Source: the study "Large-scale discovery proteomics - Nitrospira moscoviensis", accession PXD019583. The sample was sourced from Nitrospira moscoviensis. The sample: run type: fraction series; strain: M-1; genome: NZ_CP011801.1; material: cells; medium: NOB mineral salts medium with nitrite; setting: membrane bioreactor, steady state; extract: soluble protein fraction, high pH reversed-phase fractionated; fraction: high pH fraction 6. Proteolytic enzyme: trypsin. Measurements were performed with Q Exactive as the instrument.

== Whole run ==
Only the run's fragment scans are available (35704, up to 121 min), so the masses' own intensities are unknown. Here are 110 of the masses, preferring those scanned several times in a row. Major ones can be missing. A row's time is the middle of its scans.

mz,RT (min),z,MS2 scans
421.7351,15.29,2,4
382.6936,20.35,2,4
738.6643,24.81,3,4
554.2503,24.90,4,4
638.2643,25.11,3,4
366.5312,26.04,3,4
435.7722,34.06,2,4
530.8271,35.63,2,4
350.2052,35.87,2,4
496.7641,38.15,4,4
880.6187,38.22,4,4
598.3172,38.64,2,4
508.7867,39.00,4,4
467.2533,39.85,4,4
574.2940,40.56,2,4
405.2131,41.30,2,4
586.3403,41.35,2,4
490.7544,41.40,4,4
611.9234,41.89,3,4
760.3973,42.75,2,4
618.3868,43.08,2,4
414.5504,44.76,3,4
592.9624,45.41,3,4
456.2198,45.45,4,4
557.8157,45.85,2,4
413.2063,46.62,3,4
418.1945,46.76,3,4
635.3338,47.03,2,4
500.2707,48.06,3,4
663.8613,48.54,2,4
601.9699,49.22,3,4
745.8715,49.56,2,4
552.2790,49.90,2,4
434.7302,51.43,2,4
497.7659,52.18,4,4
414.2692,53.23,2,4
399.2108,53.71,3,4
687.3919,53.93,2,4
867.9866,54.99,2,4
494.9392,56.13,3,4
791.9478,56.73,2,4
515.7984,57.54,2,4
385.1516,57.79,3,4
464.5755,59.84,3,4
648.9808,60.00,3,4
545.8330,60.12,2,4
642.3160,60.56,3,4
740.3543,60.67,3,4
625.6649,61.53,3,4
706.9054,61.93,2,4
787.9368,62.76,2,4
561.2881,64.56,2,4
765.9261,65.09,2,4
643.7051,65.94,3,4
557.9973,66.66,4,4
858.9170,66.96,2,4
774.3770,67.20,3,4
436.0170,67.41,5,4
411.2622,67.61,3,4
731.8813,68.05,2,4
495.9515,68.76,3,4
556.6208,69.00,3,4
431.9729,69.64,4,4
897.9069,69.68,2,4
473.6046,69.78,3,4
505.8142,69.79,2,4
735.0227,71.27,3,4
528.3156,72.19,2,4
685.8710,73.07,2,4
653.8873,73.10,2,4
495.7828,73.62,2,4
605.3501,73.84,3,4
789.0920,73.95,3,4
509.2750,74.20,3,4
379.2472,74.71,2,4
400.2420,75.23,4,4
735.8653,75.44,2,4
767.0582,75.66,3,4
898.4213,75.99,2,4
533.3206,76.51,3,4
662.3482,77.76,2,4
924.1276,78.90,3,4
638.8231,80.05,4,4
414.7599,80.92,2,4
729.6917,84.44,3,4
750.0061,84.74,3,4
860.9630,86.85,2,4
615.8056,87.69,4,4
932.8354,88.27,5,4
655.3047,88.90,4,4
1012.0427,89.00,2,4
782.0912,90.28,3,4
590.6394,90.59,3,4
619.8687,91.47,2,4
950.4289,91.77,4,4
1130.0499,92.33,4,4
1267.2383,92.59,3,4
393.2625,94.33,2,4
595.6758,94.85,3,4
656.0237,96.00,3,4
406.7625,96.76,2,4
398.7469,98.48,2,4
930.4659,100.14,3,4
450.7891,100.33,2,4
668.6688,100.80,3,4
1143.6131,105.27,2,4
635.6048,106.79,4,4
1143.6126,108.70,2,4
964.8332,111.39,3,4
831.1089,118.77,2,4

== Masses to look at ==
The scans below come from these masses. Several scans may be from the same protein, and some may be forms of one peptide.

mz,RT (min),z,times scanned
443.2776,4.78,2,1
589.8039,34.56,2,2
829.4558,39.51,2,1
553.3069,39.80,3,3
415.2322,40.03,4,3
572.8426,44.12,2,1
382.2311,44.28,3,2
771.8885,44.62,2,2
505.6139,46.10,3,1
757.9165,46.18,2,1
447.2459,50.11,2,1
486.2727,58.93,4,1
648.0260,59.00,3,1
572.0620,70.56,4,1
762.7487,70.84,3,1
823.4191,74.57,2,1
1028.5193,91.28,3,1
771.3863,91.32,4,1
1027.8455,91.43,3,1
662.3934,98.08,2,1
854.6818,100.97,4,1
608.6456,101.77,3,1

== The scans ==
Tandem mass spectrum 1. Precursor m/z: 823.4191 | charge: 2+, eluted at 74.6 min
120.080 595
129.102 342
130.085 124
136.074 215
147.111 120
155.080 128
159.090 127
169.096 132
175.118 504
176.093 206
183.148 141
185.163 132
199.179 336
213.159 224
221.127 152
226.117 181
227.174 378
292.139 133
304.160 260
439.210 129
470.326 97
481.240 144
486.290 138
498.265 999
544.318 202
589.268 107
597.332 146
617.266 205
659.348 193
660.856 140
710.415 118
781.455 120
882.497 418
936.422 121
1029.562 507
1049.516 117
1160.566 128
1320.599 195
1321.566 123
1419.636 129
Fragment assignments:
175.118,y1
304.160,y2
498.265,y4
597.332,y5
710.415,y6
781.455,y7
882.497,y8
1029.562,y9
660.856,y12^2
617.266,b6
936.422,b9
481.240,y4-NH3
589.268,a6
155.080,int PG
185.163,int LV-CO
213.159,int LV
292.139,int PGH
439.210,int PGHF
120.080,F immonium
Best candidate: (-17.03)-QVDPGHFTALVPPER (high)
Source protein: histidine kinase (NITMOv2_4036, A0A0K2GHJ7)

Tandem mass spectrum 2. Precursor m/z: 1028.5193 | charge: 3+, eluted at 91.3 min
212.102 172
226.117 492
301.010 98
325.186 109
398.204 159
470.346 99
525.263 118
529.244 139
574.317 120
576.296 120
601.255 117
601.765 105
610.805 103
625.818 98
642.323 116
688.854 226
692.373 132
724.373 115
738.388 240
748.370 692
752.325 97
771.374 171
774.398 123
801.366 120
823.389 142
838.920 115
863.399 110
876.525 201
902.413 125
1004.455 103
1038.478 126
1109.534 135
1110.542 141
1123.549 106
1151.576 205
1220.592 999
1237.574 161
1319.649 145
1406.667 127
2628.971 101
Fragment assignments:
692.373,y6
823.389,y7
1123.549,y11
1220.592,y12
610.805,y12^2
1319.649,y13
724.373,b6
1151.576,b11
576.296,b11^2
688.854,b13^2
738.388,b14^2
525.263,y10-NH3^2
325.186,b3-H2O
398.204,int PGTAA
529.244,int PGTAAM
Best candidate: VKDLMHAGADLPQVAESVPGTAAMLEMTAK isolated at M+2 (fairly high)
Source protein: D-arabinose 5-phosphate isomerase (kdsD, A0A0K2GFH1)

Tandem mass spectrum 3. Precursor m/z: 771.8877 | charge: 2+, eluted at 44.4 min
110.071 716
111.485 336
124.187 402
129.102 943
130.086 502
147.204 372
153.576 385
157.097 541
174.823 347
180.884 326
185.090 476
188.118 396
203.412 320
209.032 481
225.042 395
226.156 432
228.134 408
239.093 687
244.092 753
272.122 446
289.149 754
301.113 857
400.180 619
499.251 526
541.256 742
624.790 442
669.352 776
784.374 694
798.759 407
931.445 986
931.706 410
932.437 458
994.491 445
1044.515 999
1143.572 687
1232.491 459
Fragment assignments:
541.256,y5
669.352,y6
784.374,y7
931.445,y8
1044.515,y9
157.097,b2
272.122,b3
400.180,b4
499.251,b5
130.086,y1-NH3
129.102,a2
301.113,int GDQ
Best candidate: VGDQVLFDKYSGSK (high)
Source protein: Co-chaperonin GroES (groS, A0A0K2GAU8)

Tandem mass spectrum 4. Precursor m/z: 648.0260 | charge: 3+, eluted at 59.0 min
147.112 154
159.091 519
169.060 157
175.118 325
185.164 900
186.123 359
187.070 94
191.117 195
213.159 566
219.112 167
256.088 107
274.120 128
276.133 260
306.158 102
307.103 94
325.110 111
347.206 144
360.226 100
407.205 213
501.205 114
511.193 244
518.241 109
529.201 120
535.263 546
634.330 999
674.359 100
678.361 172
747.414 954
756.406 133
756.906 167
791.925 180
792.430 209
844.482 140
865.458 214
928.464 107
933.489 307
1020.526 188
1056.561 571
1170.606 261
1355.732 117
Fragment assignments:
147.112,y1
844.482,y7
1056.561,y9
1170.606,y10
678.361,y12^2
756.406,y14^2
791.925,y15^2
865.458,y16^2
213.159,b2
360.226,b3
185.164,a2
186.123,int GK
187.070,int DA
191.117,int FA-CO
219.112,int FA
276.133,int FAG
756.906,y14^2 13C
792.430,y15^2 13C
Best candidate: IVFAGVGKNPDEIRDALK (fairly high)
Source protein: Diaminopimelate decarboxylase (lysA, A0A0K2G781)

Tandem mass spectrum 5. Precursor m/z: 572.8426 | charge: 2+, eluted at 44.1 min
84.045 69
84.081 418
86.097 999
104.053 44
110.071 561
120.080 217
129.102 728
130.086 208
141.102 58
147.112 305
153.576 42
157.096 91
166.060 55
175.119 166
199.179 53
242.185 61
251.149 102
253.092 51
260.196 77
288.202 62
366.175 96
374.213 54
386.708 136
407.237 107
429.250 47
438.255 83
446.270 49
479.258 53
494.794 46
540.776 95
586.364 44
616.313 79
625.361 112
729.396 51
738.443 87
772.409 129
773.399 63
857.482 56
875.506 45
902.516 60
Fragment assignments:
147.112,y1
260.196,y2
625.361,y5
738.443,y6
875.506,y7
438.255,y7^2
494.794,y8^2
157.096,b2
407.237,b4
772.409,b7
386.708,b7^2
130.086,y1-NH3
857.482,y7-H2O
429.250,y7-H2O^2
129.102,a2
242.185,a3
251.149,int IH
253.092,int HD
366.175,int LHD
479.258,int LHDL
84.081,K-NH3 immonium
86.097,L/I immonium
110.071,H immonium
Best candidate: GVIHLHDLLK (high)
Source protein: D-arabinose 5-phosphate isomerase (kdsD, A0A0K2GFH1)

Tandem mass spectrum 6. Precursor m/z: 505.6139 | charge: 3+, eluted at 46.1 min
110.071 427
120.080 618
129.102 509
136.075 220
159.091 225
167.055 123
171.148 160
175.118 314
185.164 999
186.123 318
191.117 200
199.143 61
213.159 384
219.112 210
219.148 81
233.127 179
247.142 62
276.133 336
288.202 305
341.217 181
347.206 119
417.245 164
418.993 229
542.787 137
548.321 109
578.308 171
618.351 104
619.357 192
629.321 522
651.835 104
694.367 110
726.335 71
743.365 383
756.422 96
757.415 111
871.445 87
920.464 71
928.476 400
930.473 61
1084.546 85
Relative to scan 4, the neutral mass is about 427.24 Da lighter. The peaks in common include scan 4's b2. Moved by the same mass, divided by the ion's charge: that scan's y7 to 417.245 (y3 here), y9 to 629.321 (y5 here), y10 to 743.365 (y6 here), y14^2 to 542.787 (y10^2 here), y15^2 to 578.308 (y11^2 here).
Fragment assignments:
175.118,y1
288.202,y2
417.245,y3
629.321,y5
743.365,y6
928.476,y8
542.787,y10^2
578.308,y11^2
651.835,y12^2
213.159,b2
726.335,y6-NH3
185.164,a2
186.123,int GK
191.117,int FA-CO
219.112,int FA
219.148,int VF-CO
247.142,int VF
276.133,int FAG
120.080,F immonium
Best candidate: IVFAGVGKNPDEIR (high)
Source protein: Diaminopimelate decarboxylase (lysA, A0A0K2G781)

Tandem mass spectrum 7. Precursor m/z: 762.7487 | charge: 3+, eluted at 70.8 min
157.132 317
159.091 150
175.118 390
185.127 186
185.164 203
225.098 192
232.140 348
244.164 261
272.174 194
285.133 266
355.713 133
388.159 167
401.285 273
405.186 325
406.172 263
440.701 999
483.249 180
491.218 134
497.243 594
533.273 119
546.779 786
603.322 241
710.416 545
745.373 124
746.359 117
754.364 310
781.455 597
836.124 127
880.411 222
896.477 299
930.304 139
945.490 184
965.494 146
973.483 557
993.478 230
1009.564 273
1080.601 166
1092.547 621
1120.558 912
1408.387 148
Fragment assignments:
175.118,y1
401.285,y3
710.416,y6
355.713,y6^2
781.455,y7
896.477,y8
1009.564,y9
1080.601,y10
405.186,b7^2
880.411,b8
440.701,b8^2
993.478,b9
497.243,b9^2
1092.547,b10
546.779,b10^2
603.322,b11^2
157.132,int AI-CO
185.127,int AI
Best candidate: SRHQEGNAIVLAIDAPPDILR isolated at M+1 (high)
Source protein: Riboflavin synthase (ribE, A0A0K2GFF9)

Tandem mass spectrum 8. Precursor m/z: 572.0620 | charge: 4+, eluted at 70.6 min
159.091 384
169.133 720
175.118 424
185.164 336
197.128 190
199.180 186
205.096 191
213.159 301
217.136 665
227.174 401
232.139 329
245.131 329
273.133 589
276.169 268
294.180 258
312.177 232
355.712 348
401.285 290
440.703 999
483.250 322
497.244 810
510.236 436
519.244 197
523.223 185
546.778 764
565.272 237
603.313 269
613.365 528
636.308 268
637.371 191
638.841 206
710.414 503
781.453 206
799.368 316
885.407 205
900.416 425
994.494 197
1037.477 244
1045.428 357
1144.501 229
Fragment assignments:
175.118,y1
401.285,y3
613.365,y5
710.414,y6
355.712,y6^2
781.453,y7
440.703,b8^2
497.244,b9^2
546.778,b10^2
638.841,b12^2
Best candidate: SRHQEGNAIVLAIDAPPDILR (high)
Source protein: Riboflavin synthase (ribE, A0A0K2GFF9)
Probable co-eluting peptide: NWYVIHTYAGFEGR, charge 3, m/z 571.61; its peaks: y2 232.139, y5 565.272, y6 636.308, y7 799.368, y8 900.416, y9 1037.477

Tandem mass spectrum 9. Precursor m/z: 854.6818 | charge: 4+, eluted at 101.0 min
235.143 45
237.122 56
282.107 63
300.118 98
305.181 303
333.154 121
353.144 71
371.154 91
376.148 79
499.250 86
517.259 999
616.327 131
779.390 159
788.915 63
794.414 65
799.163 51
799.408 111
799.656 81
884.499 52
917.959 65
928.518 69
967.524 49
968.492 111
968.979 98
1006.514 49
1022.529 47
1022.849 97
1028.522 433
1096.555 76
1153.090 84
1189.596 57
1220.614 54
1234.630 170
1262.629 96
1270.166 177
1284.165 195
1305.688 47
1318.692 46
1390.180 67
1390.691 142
Fragment assignments:
305.181,y3
517.259,y5
616.327,y6
779.390,y7
1006.514,y10
788.915,y15^2
917.959,y17^2
1028.522,y28^3
333.154,b3
1262.629,b23^2
499.250,y5-H2O
282.107,int PDS-H2O
300.118,int PDS
371.154,int PDSA
Best candidate: GFQPLGDRVFVTYTEELERTAGGIYVPDSAK (fairly high)
Source protein: Co-chaperonin GroES (groS, A0A0K2GAU8)

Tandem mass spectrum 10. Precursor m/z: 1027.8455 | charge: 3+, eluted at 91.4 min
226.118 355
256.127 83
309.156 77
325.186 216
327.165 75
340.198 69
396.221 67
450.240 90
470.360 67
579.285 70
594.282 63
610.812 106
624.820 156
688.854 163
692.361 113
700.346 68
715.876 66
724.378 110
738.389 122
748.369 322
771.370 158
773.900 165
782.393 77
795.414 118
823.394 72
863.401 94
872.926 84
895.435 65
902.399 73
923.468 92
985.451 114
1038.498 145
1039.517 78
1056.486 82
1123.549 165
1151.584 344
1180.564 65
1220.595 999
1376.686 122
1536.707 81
Fragment assignments:
450.240,y4
579.285,y5
692.361,y6
823.394,y7
1123.549,y11
1220.595,y12
610.812,y12^2
724.378,b6
795.414,b7
923.468,b9
1038.498,b10
1151.584,b11
624.820,b12^2
1376.686,b13
688.854,b13^2
738.389,b14^2
773.900,b15^2
325.186,b3-H2O
872.926,b17-H2O^2
226.118,int PQ
256.127,int PGT
327.165,int PGTA
396.221,int PQVA
Best candidate: VKDLMHAGADLPQVAESVPGTAAMLEMTAK (high)
Source protein: D-arabinose 5-phosphate isomerase (kdsD, A0A0K2GFH1)

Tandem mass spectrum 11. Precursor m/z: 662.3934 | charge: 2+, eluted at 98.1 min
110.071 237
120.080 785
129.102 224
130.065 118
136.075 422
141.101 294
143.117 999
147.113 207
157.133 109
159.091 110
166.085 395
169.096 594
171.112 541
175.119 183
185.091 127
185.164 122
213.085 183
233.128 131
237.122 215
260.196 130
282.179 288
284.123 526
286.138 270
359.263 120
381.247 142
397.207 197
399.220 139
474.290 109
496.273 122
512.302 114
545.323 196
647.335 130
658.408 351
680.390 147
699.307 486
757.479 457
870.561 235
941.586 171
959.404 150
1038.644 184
Fragment assignments:
147.113,y1
260.196,y2
359.263,y3
474.290,y4
545.323,y5
658.408,y6
757.479,y7
870.561,y8
1038.644,y10
171.112,b2
286.138,b3
129.102,y1-H2O
143.117,a2
282.179,int PAL
284.123,int DPA
381.247,int PALV
397.207,int DPAL
399.220,int VLAD
Best candidate: AVDPALVLADVLK (high)
Source protein: histidine kinase (NITMOv2_4036, A0A0K2GHJ7)

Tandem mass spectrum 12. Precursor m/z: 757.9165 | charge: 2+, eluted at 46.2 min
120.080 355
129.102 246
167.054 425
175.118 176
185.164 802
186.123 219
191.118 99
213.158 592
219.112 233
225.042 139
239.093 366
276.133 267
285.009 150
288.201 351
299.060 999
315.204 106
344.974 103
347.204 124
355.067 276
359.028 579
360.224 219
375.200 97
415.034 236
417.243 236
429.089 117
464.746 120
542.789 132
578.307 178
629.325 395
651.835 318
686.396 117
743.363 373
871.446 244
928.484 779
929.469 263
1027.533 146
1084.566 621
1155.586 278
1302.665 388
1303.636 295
Same neutral mass as scan 6, in a different charge state and at about the same time. Shared peaks include that scan's y2, y3, y5, y6, y8, y10^2, y11^2 and y12^2.
Fragment assignments:
175.118,y1
288.201,y2
417.243,y3
629.325,y5
743.363,y6
871.446,y7
928.484,y8
464.746,y8^2
1027.533,y9
1084.566,y10
542.789,y10^2
1155.586,y11
578.307,y11^2
1302.665,y12
651.835,y12^2
213.158,b2
360.224,b3
185.164,a2
186.123,int GK
191.118,int FA-CO
219.112,int FA
276.133,int FAG
375.200,int VFAG
120.080,F immonium
Best candidate: IVFAGVGKNPDEIR (high)
Source protein: Diaminopimelate decarboxylase (lysA, A0A0K2G781)

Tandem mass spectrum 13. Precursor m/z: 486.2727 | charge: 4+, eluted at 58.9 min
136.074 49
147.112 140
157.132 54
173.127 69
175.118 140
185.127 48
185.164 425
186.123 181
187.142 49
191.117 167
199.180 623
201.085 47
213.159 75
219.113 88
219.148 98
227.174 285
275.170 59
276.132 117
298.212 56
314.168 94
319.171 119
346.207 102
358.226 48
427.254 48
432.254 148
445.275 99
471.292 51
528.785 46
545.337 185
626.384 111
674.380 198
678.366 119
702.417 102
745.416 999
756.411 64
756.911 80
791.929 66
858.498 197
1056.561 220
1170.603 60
The same neutral mass as scan 4, at another charge and at about the same time. The peaks in common include scan 4's b2, y1, y9, y10, y12^2, y14^2 and y15^2.
Fragment assignments:
147.112,y1
358.226,y6^2
1056.561,y9
528.785,y9^2
1170.603,y10
678.366,y12^2
756.411,y14^2
791.929,y15^2
213.159,b2
185.164,a2
276.132,int FAG
756.911,y14^2 13C
Best candidate: IVFAGVGKNPDEIRDALK (fairly high)
Source protein: Diaminopimelate decarboxylase (lysA, A0A0K2G781)
Probable co-eluting peptide: KVVALDMGSLVAGAK, charge 3, m/z 486.95; its peaks: y3 275.170, y4 346.207, y5 445.275, b6 626.384

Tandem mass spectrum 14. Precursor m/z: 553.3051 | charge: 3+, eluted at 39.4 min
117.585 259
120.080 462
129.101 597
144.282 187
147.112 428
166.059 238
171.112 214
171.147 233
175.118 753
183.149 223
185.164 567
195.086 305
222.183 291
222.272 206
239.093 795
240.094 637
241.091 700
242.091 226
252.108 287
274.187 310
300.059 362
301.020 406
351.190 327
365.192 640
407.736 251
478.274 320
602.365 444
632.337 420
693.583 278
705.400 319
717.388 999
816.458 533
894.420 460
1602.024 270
Fragment assignments:
175.118,y1
602.365,y6
717.388,y7
816.458,y8
171.112,b2
365.192,b4
478.274,b5
705.400,b8
252.108,int GGH
Best candidate: IGGHLVAGHVDGVGTIR (high)
Source protein: Riboflavin synthase (ribE, A0A0K2GFF9)

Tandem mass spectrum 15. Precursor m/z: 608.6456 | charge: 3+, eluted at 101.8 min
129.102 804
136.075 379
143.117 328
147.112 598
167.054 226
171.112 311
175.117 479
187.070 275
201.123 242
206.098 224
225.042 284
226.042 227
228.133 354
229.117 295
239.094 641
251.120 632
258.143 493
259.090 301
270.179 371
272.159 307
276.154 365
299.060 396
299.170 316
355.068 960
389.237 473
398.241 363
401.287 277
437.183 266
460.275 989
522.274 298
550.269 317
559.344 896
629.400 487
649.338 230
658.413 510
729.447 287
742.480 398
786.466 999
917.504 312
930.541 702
Fragment assignments:
147.112,y1
276.154,y2
389.237,y3
460.275,y4
559.344,y5
658.413,y6
729.447,y7
786.466,y8
917.504,y9
437.183,b4
550.269,b5
649.338,b6
129.102,y1-H2O
258.143,y2-H2O
251.120,a2
522.274,a5
143.117,int GI-CO
171.112,int GI
201.123,int VE-CO
228.133,int GAV
229.117,int VE
259.090,int EE
270.179,int GIV
272.159,int TGI
Best candidate: MFTGIVEEMGAVVALEK (high)
Source protein: Riboflavin synthase (ribE, A0A0K2GFF9)

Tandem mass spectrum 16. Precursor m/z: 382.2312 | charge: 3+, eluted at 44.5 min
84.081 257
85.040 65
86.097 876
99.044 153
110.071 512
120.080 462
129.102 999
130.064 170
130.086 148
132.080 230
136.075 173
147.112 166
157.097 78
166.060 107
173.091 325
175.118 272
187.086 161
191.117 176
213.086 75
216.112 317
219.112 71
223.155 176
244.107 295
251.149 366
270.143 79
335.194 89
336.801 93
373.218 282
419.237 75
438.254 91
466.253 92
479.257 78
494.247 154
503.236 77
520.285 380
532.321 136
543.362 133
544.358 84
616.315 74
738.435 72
Same neutral mass as scan 5, in a different charge state and at about the same time. The peaks in common include that scan's b2, y1 and y7^2.
Fragment assignments:
147.112,y1
438.254,y7^2
157.097,b2
130.086,y1-NH3
129.102,a2
479.257,int LHDL
503.236,int HLHD
84.081,K-NH3 immonium
86.097,L/I immonium
110.071,H immonium
Best candidate: GVIHLHDLLK (fairly high)
Source protein: D-arabinose 5-phosphate isomerase (kdsD, A0A0K2GFH1)

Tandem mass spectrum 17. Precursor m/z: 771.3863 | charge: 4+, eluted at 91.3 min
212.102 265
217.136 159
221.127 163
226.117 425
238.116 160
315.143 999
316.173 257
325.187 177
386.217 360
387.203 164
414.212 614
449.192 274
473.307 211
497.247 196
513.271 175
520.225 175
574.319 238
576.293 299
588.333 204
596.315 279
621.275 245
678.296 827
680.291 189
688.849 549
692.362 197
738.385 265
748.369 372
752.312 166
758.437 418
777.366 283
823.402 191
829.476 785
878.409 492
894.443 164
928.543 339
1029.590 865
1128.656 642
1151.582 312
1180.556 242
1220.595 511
Fragment assignments:
692.362,y6
823.402,y7
894.443,y8
1220.595,y12
1151.582,b11
576.293,b11^2
688.849,b13^2
738.385,b14^2
325.187,b3-H2O
Best candidate: VKDLMHAGADLPQVAESVPGTAAMLEMTAK isolated at M+1 (low)
Source protein: D-arabinose 5-phosphate isomerase (kdsD, A0A0K2GFH1), if the peptide is right

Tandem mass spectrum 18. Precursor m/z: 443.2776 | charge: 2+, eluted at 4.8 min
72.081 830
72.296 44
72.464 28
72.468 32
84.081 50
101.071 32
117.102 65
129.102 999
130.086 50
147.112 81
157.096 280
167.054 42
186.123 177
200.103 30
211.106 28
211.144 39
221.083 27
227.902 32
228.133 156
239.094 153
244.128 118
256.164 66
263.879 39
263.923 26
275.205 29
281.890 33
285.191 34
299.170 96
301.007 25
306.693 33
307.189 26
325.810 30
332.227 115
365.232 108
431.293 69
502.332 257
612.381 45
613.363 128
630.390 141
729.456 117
Fragment assignments:
147.112,y1
275.205,y2
332.227,y3
431.293,y4
502.332,y5
630.390,y6
729.456,y7
365.232,y7^2
157.096,b2
256.164,b3
130.086,y1-NH3
613.363,y6-NH3
307.189,y6-NH3^2
129.102,a2
186.123,int GK
200.103,int QA
228.133,int VQ
285.191,int VGK
299.170,int VQA
72.081,V immonium
84.081,K-NH3 immonium
101.071,Q immonium
Best candidate: GVVQAVGKK (high)
Source protein: Co-chaperonin GroES (groS, A0A0K2GAU8)

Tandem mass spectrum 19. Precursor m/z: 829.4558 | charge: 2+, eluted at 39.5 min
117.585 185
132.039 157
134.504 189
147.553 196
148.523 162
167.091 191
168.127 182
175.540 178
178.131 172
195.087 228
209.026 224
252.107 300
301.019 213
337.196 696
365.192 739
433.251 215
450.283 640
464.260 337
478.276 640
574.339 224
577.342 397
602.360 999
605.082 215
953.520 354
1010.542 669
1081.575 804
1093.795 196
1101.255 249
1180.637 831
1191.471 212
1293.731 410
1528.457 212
The same neutral mass as scan 14, at another charge and at about the same time. Shared peaks include that scan's b4, b5 and y6.
Fragment assignments:
602.360,y6
953.520,y9
1010.542,y10
1081.575,y11
1180.637,y12
1293.731,y13
365.192,b4
478.276,b5
577.342,b6
337.196,a4
450.283,a5
167.091,int GH-CO
195.087,int GH
252.107,int GGH
Best candidate: IGGHLVAGHVDGVGTIR (fairly high)
Source protein: Riboflavin synthase (ribE, A0A0K2GFF9)

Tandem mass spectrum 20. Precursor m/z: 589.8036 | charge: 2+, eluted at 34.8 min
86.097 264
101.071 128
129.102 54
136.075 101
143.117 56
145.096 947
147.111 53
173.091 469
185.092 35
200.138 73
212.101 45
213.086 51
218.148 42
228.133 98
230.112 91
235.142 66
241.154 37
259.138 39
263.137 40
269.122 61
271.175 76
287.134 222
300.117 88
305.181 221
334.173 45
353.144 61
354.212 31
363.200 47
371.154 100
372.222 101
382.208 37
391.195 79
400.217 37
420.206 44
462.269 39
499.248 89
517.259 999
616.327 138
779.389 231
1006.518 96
Against scan 9, the neutral mass is about 2237.11 Da lighter. Shared peaks include that scan's y3, y5, y6, y7 and y10.
Fragment assignments:
147.111,y1
218.148,y2
305.181,y3
420.206,y4
517.259,y5
616.327,y6
779.389,y7
1006.518,y10
173.091,b2
230.112,b3
287.134,b4
400.217,b5
129.102,y1-H2O
200.138,y2-H2O
499.248,y5-H2O
212.101,b3-H2O
269.122,b4-H2O
382.208,b5-H2O
145.096,a2
259.138,a4
372.222,a5
185.092,int PD-CO
213.086,int PD
228.133,int GGI
235.142,int YV-CO
263.137,int YV
300.117,int PDS
334.173,int GIY
371.154,int PDSA
391.195,int GGIY
86.097,L/I immonium
136.075,Y immonium
Best candidate: TAGGIYVPDSAK (high)
Source protein: Co-chaperonin GroES (groS, A0A0K2GAU8)

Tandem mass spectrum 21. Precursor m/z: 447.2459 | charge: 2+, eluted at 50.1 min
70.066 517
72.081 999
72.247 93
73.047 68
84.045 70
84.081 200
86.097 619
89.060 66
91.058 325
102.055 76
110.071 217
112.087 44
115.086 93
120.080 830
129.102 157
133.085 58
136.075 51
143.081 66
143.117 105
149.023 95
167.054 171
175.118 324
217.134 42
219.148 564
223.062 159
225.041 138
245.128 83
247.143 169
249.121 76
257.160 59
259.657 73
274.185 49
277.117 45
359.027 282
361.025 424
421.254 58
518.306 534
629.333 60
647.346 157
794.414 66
Fragment assignments:
175.118,y1
274.185,y2
421.254,y3
518.306,y4
259.657,y4^2
647.346,y5
794.414,y6
247.143,b2
257.160,y2-NH3
629.333,y5-H2O
219.148,a2
217.134,int PF-CO
245.128,int PF
249.121,int FE-CO
277.117,int FE
70.066,P immonium
72.081,V immonium
84.045,E-H2O immonium
102.055,E immonium
112.087,R-NH3 immonium
120.080,F immonium
Best candidate: VFEPFVR (fairly high)
Source protein: histidine kinase (NITMOv2_4036, A0A0K2GHJ7)

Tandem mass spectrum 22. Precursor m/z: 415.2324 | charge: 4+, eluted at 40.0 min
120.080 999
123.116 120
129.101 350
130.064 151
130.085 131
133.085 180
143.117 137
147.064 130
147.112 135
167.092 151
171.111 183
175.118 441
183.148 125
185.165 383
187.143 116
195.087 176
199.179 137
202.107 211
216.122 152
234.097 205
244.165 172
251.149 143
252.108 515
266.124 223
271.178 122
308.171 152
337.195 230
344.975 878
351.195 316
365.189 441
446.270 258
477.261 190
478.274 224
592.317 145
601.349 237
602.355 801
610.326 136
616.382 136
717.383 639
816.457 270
The same neutral mass as scan 19, at another charge. Shared peaks include that scan's b4, b5 and y6.
Fragment assignments:
175.118,y1
446.270,y4
602.355,y6
717.383,y7
816.457,y8
477.261,y9^2
171.111,b2
365.189,b4
478.274,b5
271.178,y2-NH3
143.117,a2
337.195,a4
252.108,int GGH
266.124,int AGH
308.171,int GHL
Best candidate: IGGHLVAGHVDGVGTIR (high)
Source protein: Riboflavin synthase (ribE, A0A0K2GFF9)

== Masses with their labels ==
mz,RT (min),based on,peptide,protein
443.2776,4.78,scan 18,GVVQAVGKK,groS
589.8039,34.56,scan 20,TAGGIYVPDSAK,groS
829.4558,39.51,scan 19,IGGHLVAGHVDGVGTIR,ribE
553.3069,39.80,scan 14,IGGHLVAGHVDGVGTIR,ribE
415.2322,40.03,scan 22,IGGHLVAGHVDGVGTIR,ribE
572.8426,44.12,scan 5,GVIHLHDLLK,kdsD
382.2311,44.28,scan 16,GVIHLHDLLK,kdsD
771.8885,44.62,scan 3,VGDQVLFDKYSGSK,groS
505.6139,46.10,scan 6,IVFAGVGKNPDEIR,lysA
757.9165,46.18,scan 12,IVFAGVGKNPDEIR,lysA
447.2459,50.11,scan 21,VFEPFVR,histidine kinase (A0A0K2GHJ7)
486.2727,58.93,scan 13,IVFAGVGKNPDEIRDALK,lysA
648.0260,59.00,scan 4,IVFAGVGKNPDEIRDALK,lysA
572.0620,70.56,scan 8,SRHQEGNAIVLAIDAPPDILR,ribE
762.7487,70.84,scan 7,SRHQEGNAIVLAIDAPPDILR isolated at M+1,ribE
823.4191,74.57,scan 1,(-17.03)-QVDPGHFTALVPPER,histidine kinase (A0A0K2GHJ7)
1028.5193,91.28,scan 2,VKDLMHAGADLPQVAESVPGTAAMLEMTAK isolated at M+2,kdsD
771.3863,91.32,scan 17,VKDLMHAGADLPQVAESVPGTAAMLEMTAK isolated at M+1 (uncertain),"kdsD, if the peptide is right"
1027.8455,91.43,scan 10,VKDLMHAGADLPQVAESVPGTAAMLEMTAK,kdsD
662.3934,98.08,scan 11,AVDPALVLADVLK,histidine kinase (A0A0K2GHJ7)
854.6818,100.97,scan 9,GFQPLGDRVFVTYTEELERTAGGIYVPDSAK,groS
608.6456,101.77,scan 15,MFTGIVEEMGAVVALEK,ribE

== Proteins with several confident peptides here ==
- Scans 1, 11 and 21: 3 peptides of histidine kinase (NITMOv2_4036, A0A0K2GHJ7). These scans cover residues 229-243, 519-531 and 613-619 of its 686 residues.
- Scans 2, 5, 10 and 16: 2 peptides of D-arabinose 5-phosphate isomerase (kdsD, A0A0K2GFH1). These scans cover residues 219-248 and 329-338 of its 342 residues. Scan 17 may belong here too.
- Scans 3, 9, 18 and 20: 4 peptides of Co-chaperonin GroES (groS, A0A0K2GAU8). These scans cover residues 14-44, 50-58 and 64-77 of its 99 residues.
- Scans 4, 6, 12 and 13: 2 peptides of Diaminopimelate decarboxylase (lysA, A0A0K2G781). These scans cover residues 99-116 of its 420 residues.
- Scans 7, 8, 14, 15, 19 and 22: 3 peptides of Riboflavin synthase (ribE, A0A0K2GFF9). These scans cover residues 1-17 and 93-130 of its 217 residues.